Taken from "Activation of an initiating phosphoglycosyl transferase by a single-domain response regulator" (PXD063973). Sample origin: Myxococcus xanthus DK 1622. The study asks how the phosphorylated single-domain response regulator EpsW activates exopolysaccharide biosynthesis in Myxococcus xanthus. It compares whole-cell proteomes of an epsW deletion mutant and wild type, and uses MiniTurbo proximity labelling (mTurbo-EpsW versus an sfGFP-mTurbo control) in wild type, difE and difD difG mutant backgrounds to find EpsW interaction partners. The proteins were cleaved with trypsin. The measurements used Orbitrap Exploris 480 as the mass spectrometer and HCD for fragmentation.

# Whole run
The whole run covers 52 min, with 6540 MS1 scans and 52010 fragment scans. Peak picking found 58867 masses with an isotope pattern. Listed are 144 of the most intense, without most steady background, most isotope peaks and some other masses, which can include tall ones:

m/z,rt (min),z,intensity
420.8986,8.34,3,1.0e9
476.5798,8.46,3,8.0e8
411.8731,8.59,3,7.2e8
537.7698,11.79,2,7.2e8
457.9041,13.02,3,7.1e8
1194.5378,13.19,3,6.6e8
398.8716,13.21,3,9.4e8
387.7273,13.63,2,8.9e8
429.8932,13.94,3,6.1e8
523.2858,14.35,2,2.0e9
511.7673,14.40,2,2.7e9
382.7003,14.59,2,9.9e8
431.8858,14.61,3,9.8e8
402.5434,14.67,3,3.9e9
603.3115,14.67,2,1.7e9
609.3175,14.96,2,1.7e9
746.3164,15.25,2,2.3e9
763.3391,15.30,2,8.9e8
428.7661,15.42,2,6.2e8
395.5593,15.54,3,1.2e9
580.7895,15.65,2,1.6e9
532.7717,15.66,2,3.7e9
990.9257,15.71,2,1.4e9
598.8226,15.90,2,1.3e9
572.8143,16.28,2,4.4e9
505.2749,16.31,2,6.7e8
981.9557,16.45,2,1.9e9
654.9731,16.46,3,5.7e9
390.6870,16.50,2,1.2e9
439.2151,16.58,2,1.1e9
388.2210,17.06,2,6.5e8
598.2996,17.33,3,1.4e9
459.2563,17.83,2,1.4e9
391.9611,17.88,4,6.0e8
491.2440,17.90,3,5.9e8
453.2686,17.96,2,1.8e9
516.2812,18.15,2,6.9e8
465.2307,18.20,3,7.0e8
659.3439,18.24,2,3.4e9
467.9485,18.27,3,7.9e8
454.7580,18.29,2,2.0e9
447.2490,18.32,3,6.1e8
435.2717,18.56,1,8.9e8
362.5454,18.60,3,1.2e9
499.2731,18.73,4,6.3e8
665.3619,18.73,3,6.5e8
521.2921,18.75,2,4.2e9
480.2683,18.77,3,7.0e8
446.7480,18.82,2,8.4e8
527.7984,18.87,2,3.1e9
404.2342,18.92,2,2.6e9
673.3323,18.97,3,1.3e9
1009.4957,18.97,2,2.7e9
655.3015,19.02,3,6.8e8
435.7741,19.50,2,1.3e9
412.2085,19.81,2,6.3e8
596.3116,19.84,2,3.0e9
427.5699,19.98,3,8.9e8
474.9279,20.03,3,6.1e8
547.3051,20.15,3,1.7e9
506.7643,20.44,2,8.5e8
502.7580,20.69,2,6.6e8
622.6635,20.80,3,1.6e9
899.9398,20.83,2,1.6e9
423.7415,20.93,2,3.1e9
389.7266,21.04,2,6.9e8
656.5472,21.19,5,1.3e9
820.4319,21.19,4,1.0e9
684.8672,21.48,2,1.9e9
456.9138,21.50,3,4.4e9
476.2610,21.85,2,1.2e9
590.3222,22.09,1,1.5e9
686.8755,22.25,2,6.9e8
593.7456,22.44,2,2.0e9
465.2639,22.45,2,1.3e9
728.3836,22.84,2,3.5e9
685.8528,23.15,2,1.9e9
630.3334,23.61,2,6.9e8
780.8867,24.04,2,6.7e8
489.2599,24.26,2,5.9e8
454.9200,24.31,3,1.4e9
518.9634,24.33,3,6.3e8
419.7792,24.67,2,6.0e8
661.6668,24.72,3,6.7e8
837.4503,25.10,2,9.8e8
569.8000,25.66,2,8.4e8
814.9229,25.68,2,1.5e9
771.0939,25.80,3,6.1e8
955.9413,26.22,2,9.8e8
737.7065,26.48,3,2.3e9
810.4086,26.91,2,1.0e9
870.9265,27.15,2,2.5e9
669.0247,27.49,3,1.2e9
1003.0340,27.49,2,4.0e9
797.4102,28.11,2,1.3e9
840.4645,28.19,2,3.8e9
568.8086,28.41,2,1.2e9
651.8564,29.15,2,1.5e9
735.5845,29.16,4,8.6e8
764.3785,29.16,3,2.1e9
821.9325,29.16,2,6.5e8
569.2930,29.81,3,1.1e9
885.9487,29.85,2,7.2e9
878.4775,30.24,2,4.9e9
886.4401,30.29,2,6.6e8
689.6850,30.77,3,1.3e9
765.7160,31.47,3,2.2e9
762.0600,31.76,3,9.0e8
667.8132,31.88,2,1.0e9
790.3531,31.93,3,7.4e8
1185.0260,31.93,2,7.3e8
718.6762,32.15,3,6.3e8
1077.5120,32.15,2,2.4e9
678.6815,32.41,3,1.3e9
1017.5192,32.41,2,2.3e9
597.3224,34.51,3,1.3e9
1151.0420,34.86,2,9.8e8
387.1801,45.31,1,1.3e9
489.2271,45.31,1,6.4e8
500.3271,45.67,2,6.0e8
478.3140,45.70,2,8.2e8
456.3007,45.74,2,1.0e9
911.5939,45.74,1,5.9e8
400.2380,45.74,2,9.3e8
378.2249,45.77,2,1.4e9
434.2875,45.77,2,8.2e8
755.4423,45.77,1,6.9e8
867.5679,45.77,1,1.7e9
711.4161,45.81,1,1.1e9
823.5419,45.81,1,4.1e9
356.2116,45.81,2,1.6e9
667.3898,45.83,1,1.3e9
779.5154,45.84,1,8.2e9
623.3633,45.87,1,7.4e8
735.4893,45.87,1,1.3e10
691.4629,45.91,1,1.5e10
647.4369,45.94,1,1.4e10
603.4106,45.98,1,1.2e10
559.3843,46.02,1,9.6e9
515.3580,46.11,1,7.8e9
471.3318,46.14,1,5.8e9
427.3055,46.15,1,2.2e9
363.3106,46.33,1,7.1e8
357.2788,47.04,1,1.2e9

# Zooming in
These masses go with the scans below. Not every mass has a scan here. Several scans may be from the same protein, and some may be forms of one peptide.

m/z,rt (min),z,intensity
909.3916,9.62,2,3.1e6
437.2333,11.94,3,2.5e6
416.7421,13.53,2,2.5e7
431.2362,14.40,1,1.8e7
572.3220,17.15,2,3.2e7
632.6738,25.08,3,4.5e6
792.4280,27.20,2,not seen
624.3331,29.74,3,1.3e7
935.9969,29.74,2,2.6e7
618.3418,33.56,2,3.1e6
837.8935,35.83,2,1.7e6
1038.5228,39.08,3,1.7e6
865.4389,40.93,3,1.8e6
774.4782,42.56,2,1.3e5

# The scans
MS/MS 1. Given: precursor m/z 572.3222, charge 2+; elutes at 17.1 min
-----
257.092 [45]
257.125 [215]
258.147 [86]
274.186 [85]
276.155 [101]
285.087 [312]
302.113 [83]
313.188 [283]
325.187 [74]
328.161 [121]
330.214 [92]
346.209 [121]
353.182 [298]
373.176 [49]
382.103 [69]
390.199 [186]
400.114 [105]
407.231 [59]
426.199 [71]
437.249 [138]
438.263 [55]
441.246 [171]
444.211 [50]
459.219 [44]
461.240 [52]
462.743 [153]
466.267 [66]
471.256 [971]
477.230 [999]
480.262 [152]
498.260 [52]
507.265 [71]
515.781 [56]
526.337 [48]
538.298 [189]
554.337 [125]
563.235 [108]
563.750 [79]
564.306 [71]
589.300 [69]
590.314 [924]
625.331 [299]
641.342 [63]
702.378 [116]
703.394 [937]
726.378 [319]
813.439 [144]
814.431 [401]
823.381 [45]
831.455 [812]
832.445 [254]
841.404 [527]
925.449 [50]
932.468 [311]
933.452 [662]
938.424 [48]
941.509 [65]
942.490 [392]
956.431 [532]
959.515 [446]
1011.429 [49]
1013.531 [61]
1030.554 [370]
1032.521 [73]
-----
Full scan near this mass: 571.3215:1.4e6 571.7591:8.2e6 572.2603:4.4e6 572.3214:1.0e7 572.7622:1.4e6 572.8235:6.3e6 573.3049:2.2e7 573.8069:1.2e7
Interpreted peaks: 276.155 is y2, 390.199 is y3, 477.230 is y4, 590.314 is y5, 703.394 is y6, 831.455 is y7, 959.515 is y8, 480.262 is y8 2+, 1030.554 is y9, 515.781 is y9 2+, 313.188 is b3, 441.246 is b4, 258.147 is y2-H2O, 373.176 is y3-NH3, 459.219 is y4-H2O, 814.431 is y7-NH3, 407.231 is y7-H2O 2+, 941.509 is y8-H2O, 942.490 is y8-NH3, 471.256 is y8-H2O 2+, 1013.531 is y9-NH3, 507.265 is y9-NH3 2+, 257.125 is int. QQ, 328.161 is int. AQQ, 444.211 is int. LSNE
Leading candidate: LAQQLLSNEK
Match probability: 0.99
Source protein: Uncharacterized protein (MXAN_5816, Q1D070)

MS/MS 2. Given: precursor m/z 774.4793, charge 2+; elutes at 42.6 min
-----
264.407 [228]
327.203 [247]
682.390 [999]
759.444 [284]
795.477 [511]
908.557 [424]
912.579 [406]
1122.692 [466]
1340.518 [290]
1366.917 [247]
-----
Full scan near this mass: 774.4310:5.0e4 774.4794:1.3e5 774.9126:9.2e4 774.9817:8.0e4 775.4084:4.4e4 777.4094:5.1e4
Interpreted peaks: 682.390 is y6, 795.477 is y7, 908.557 is y8, 1122.692 is y10, 327.203 is b3
Leading candidate: LNVVTLLLPPLAER
Match probability: 0.90
Source protein: Sigma-54 dependent DNA-binding response regulator (MXAN_4261, Q1D4I7)

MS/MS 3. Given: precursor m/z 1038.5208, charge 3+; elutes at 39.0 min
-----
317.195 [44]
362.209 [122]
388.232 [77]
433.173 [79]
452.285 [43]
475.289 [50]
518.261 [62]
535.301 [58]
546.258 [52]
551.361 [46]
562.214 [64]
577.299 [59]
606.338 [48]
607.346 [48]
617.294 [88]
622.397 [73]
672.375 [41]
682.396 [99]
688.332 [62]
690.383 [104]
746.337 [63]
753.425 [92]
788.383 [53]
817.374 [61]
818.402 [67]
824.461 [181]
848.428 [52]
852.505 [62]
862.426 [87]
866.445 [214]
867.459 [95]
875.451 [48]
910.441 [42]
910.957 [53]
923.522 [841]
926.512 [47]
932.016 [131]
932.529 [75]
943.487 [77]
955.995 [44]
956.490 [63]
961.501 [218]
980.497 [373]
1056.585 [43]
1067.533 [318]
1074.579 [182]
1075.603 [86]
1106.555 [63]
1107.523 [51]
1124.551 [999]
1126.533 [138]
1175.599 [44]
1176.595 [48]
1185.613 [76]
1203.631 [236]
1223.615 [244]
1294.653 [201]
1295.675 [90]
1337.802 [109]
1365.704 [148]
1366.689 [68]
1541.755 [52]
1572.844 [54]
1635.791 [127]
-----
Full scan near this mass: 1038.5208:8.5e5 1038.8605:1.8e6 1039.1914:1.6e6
Interpreted peaks: 317.195 is y3, 388.232 is y4, 535.301 is y5, 606.338 is y6, 866.445 is y8, 980.497 is y10, 1067.533 is y11, 1124.551 is y12, 1223.615 is y13, 1294.653 is y14, 1365.704 is y15, 362.209 is b3, 475.289 is b4, 690.383 is b7, 862.426 is b9, 961.501 is b10, 1074.579 is b11, 1203.631 is b12, 1635.791 is b16, 1106.555 is y12-H2O, 1107.523 is y12-NH3, 672.375 is b7-H2O, 943.487 is b10-H2O, 1056.585 is b11-H2O, 1185.613 is b12-H2O, 433.173 is int. PDYG, 546.258 is int. PDYGI, 617.294 is int. PDYGIA
Leading candidate: TFILSGAGDVIEPDYGIAAVGSGGPYAFAAAR
Match probability: 0.99
Source protein: ATP-dependent protease subunit HslV (hslV, Q1D802)

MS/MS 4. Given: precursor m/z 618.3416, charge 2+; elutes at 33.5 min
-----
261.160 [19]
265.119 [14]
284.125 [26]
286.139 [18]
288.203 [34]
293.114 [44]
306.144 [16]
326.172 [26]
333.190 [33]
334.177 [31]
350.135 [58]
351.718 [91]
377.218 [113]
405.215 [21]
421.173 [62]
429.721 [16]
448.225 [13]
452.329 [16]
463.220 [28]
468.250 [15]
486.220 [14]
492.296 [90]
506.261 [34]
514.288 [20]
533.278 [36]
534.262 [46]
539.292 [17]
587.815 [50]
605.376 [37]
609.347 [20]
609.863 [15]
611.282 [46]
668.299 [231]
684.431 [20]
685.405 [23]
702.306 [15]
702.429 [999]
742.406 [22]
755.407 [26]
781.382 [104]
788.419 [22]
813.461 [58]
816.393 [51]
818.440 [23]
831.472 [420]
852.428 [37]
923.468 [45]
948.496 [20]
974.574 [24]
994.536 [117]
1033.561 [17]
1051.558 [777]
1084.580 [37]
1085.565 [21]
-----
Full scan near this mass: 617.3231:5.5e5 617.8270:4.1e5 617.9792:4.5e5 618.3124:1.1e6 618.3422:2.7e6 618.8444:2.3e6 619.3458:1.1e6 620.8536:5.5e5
Interpreted peaks: 288.203 is y2, 492.296 is y4, 605.376 is y5, 702.429 is y6, 351.718 is y6 2+, 831.472 is y7, 994.536 is y8, 1051.558 is y9, 405.215 is b4, 534.262 is b5, 948.496 is b9, 685.405 is y6-NH3, 813.461 is y7-H2O, 1033.561 is y9-H2O, 377.218 is a4, 506.261 is a5, 609.347 is precursor-H2O 2+, 261.160 is int. FL, 265.119 is int. YE-CO, 293.114 is int. YE, 334.177 is int. LGY, 350.135 is int. GYE, 463.220 is int. LGYE
Leading candidate: ALGYEPLGFLR
Match probability: 0.99
Source protein: Fatty oxidation complex, beta subunit (MXAN_5372, Q1D1F1)

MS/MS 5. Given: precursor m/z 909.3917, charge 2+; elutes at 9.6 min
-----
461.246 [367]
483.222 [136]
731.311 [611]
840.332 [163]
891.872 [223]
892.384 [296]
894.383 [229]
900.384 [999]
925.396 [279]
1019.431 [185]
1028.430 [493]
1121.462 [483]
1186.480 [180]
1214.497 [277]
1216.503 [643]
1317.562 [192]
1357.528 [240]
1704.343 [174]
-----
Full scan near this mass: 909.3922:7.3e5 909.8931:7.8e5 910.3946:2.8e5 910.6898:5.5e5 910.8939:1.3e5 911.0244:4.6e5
Interpreted peaks: -
Leading candidate: no reliable match

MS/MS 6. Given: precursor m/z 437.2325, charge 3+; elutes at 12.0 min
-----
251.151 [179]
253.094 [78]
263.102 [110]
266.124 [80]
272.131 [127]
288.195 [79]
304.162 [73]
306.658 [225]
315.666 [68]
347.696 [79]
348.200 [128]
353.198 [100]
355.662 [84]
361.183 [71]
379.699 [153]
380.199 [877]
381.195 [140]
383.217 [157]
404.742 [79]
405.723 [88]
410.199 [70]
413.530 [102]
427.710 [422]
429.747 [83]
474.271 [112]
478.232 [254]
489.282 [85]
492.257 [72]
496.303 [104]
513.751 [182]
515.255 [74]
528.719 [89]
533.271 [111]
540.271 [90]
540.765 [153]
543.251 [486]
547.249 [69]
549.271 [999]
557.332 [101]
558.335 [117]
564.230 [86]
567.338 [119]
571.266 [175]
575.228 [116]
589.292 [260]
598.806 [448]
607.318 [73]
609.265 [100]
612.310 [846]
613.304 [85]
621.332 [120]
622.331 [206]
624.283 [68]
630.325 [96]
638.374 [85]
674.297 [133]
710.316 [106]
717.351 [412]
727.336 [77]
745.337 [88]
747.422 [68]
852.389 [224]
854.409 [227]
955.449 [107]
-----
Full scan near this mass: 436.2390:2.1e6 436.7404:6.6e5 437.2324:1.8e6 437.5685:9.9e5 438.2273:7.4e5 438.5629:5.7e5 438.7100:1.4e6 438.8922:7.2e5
Interpreted peaks: 361.183 is y3, 474.271 is y4, 589.292 is y5, 717.351 is y6, 854.409 is y7, 427.710 is y7 2+, 955.449 is y8, 478.232 is y8 2+, 513.751 is y9 2+, 549.271 is y10 2+, 598.806 is y11 2+, 540.271 is y10-H2O 2+, 540.765 is y10-NH3 2+, 410.199 is b8-NH3 2+
Leading candidate: IVAATHQDLDAR
Match probability: 0.99
Source protein: Sigma-54 dependent DNA-binding response regulator (MXAN_4261, Q1D4I7)

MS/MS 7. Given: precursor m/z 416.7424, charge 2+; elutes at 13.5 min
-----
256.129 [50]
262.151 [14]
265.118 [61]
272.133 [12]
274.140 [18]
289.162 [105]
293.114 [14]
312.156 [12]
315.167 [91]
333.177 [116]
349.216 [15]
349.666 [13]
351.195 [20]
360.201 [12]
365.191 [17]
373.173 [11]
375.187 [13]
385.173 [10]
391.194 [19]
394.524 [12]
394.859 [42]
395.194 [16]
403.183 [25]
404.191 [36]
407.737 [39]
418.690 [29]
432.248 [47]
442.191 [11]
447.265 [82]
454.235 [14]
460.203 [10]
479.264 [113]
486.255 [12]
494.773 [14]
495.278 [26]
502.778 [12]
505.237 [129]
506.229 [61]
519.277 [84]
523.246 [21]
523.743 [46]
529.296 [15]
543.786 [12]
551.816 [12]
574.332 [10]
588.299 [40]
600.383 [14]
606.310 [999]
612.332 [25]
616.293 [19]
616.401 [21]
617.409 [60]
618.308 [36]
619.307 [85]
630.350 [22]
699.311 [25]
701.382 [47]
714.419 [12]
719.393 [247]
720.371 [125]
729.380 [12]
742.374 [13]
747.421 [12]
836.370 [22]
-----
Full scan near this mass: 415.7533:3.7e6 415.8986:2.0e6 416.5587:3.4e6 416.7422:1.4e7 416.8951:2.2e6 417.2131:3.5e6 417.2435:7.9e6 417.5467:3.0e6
Interpreted peaks: 333.177 is y3, 432.248 is y4, 519.277 is y5, 606.310 is y6, 719.393 is y7, 360.201 is y7 2+, 315.167 is y3-H2O, 588.299 is y6-H2O, 701.382 is y7-H2O, 351.195 is y7-H2O 2+, 407.737 is precursor-H2O 2+, 256.129 is int. SSV-H2O, 274.140 is int. SSV, 373.173 is int. SVEG, 403.183 is int. SSVE
Leading candidate: LLSSVEGK
Match probability: 0.99
Source protein: Uncharacterized protein (MXAN_5816, Q1D070)
Likely also present: AKDTLTITDNR (3+), giving 289.162 is y2, 404.191 is y3, 505.237 is y4, 529.296 is b5, 630.350 is b6

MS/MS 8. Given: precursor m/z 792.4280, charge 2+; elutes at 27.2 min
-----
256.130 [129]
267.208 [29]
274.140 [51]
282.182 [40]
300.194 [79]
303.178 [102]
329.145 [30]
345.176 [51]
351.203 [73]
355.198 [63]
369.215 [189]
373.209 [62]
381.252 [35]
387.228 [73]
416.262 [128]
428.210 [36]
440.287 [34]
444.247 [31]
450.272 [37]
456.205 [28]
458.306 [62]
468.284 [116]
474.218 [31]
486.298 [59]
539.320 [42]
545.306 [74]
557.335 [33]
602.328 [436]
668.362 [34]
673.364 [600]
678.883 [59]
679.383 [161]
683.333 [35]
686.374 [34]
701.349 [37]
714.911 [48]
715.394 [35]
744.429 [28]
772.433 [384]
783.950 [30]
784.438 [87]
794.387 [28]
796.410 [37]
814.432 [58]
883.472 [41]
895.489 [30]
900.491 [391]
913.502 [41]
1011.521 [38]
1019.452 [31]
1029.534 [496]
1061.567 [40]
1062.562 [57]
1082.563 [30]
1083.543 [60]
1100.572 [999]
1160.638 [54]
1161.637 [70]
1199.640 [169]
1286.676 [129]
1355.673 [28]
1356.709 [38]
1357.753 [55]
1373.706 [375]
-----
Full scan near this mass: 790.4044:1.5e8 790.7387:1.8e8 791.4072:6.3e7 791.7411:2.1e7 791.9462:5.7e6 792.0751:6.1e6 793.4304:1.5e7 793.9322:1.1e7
Interpreted peaks: -
Leading candidate: none found

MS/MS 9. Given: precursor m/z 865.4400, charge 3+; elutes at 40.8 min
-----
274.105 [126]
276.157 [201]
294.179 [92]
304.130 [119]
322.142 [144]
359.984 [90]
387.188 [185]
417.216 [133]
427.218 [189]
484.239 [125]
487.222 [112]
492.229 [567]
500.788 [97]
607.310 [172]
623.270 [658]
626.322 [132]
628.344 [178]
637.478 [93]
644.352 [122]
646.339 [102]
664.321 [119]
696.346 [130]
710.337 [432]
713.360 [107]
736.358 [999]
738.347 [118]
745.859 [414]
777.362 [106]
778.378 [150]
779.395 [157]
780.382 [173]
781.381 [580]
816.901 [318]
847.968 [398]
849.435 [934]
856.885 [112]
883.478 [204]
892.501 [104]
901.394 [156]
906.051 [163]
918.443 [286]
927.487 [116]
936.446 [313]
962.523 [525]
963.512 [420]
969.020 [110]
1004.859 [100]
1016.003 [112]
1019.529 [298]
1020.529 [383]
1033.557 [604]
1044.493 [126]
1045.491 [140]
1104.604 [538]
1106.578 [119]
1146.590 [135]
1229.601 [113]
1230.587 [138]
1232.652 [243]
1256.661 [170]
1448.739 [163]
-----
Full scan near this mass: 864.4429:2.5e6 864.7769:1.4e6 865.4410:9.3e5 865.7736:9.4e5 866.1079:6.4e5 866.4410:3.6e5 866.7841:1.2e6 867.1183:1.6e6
Interpreted peaks: 276.157 is y2, 492.229 is y4, 623.270 is y5, 736.358 is y6, 849.435 is y7, 962.523 is y8, 1033.557 is y9, 1104.604 is y10, 1232.652 is y12, 1448.739 is y14, 322.142 is b3, 607.310 is b6, 664.321 is b7, 778.378 is b8, 936.446 is b10, 1146.590 is b12, 387.188 is y3-H2O, 304.130 is b3-H2O, 417.216 is b4-H2O, 918.443 is b10-H2O, 1229.601 is b13-H2O, 1230.587 is b13-NH3, 274.105 is int. TDG, 427.218 is int. PLTD, 484.239 is int. PLTDG
Leading candidate: YGTITAGNASPLTDGAAALLLMSEEK
Match probability: 0.99
Source protein: Fatty oxidation complex, beta subunit (MXAN_5372, Q1D1F1)

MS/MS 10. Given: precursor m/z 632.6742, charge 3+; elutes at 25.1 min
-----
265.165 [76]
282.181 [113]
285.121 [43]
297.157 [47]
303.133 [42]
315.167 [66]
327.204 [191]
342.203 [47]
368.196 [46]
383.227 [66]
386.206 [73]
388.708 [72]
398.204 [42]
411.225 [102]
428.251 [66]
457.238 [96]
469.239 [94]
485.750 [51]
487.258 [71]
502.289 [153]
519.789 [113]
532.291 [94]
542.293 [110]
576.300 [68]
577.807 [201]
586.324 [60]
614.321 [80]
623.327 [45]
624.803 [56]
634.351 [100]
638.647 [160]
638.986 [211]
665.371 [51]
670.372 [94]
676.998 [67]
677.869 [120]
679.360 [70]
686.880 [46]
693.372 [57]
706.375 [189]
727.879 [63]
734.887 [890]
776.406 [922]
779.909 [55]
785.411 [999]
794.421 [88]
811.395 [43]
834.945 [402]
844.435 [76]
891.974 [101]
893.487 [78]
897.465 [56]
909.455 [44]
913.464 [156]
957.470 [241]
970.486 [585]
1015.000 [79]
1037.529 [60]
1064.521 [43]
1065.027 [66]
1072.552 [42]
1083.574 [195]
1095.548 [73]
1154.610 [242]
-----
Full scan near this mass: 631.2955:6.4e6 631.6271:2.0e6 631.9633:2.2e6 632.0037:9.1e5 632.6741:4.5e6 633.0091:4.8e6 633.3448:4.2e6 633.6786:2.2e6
Interpreted peaks: 532.291 is y6, 679.360 is y7, 776.406 is y8, 388.708 is y8 2+, 913.464 is y9, 457.238 is y9 2+, 970.486 is y10, 485.750 is y10 2+, 1083.574 is y11, 1154.610 is y12, 577.807 is y12 2+, 634.351 is y13 2+, 677.869 is y14 2+, 706.375 is y15 2+, 734.887 is y16 2+, 785.411 is y17 2+, 834.945 is y18 2+, 891.974 is y19 2+, 327.204 is b3, 428.251 is b4, 542.293 is b6, 411.225 is b4-NH3, 297.157 is int. NVT-H2O, 303.133 is int. TGGS, 315.167 is int. NVT
Leading candidate: LNVTGGSIAIGHPFGATGAR
Match probability: 0.99
Source protein: Fatty oxidation complex, beta subunit (MXAN_5372, Q1D1F1)

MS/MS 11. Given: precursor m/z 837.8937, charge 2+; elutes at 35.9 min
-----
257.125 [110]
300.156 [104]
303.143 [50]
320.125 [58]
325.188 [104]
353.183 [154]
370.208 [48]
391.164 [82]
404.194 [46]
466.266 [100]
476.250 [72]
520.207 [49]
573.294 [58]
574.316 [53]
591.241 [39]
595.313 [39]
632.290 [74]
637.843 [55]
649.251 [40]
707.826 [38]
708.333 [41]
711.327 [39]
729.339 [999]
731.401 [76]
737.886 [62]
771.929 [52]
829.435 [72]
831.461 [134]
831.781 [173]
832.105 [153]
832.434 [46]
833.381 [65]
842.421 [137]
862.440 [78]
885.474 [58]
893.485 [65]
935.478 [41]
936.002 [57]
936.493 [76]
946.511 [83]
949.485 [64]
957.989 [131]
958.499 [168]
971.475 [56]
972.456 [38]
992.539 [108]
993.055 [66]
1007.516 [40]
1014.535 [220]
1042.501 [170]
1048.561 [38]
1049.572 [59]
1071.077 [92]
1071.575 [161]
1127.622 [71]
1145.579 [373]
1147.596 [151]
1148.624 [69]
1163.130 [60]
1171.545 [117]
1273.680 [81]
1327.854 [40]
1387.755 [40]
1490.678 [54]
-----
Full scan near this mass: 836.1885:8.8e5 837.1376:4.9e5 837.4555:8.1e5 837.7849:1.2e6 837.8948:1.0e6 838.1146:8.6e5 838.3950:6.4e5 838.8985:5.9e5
Interpreted peaks: -
Leading candidate: unknown

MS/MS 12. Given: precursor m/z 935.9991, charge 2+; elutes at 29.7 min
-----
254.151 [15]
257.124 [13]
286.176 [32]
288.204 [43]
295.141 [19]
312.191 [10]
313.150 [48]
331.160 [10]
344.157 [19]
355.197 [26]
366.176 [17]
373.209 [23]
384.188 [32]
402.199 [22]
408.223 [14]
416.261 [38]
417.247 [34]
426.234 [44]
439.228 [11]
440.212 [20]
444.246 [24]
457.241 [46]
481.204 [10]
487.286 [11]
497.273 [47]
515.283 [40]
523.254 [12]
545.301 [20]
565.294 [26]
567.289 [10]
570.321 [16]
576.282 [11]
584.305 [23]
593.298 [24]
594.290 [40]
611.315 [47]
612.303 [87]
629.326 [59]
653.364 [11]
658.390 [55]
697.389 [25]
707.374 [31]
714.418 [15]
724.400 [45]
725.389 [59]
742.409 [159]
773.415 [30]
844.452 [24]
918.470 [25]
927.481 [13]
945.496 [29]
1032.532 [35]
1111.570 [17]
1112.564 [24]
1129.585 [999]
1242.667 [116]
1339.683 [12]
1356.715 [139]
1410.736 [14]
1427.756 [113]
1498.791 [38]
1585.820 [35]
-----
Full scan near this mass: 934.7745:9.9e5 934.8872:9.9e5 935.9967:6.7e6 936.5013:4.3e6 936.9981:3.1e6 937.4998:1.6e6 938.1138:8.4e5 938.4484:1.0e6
Interpreted peaks: 288.204 is y2, 416.261 is y3, 545.301 is y4, 658.390 is y5, 773.415 is y6, 844.452 is y7, 945.496 is y8, 1032.532 is y9, 1129.585 is y10, 565.294 is y10 2+, 1242.667 is y11, 1356.715 is y12, 1427.756 is y13, 1498.791 is y14, 1585.820 is y15, 286.176 is b3, 373.209 is b4, 444.246 is b5, 515.283 is b6, 629.326 is b7, 742.409 is b8, 1111.570 is y10-H2O, 1112.564 is y10-NH3, 1339.683 is y12-NH3, 1410.736 is y13-NH3, 355.197 is b4-H2O, 426.234 is b5-H2O, 497.273 is b6-H2O, 611.315 is b7-H2O, 612.303 is b7-NH3, 724.400 is b8-H2O, 725.389 is b8-NH3, 487.286 is a6, 714.418 is a8, 927.481 is precursor-NH3 2+, 257.124 is int. AAN, 344.157 is int. SAAN
Leading candidate: TALSAANLPSTADLEQLR
Match probability: 0.99
Source protein: Uncharacterized protein (MXAN_5816, Q1D070)

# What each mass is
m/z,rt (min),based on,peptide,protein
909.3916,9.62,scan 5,no label,-
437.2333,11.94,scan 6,IVAATHQDLDAR,Sigma-54 dependent DNA-binding response regulator (Q1D4I7)
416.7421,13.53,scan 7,LLSSVEGK,Uncharacterized protein (Q1D070)
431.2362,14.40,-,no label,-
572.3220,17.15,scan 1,LAQQLLSNEK,Uncharacterized protein (Q1D070)
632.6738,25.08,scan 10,LNVTGGSIAIGHPFGATGAR,"Fatty oxidation complex, beta subunit (Q1D1F1)"
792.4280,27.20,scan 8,no label,-
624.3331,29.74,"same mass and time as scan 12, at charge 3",TALSAANLPSTADLEQLR,Uncharacterized protein (Q1D070)
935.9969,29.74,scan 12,TALSAANLPSTADLEQLR,Uncharacterized protein (Q1D070)
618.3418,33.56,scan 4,ALGYEPLGFLR,"Fatty oxidation complex, beta subunit (Q1D1F1)"
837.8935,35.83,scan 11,no label,-
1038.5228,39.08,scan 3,TFILSGAGDVIEPDYGIAAVGSGGPYAFAAAR,hslV
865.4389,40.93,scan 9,YGTITAGNASPLTDGAAALLLMSEEK,"Fatty oxidation complex, beta subunit (Q1D1F1)"
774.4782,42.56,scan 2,LNVVTLLLPPLAER,Sigma-54 dependent DNA-binding response regulator (Q1D4I7)

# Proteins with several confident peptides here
- Scans 1, 7 and 12: 3 peptides of Uncharacterized protein (MXAN_5816, Q1D070). These scans cover residues 77-86, 111-128 and 137-144 of its 156 residues.
- Scans 2 and 6: 2 peptides of Sigma-54 dependent DNA-binding response regulator (MXAN_4261, Q1D4I7). These scans cover residues 281-292 and 306-319 of its 452 residues.
- Scans 4, 9 and 10: 3 peptides of Fatty oxidation complex, beta subunit (MXAN_5372, Q1D1F1). These scans cover residues 262-287, 290-300 and 378-397 of its 433 residues.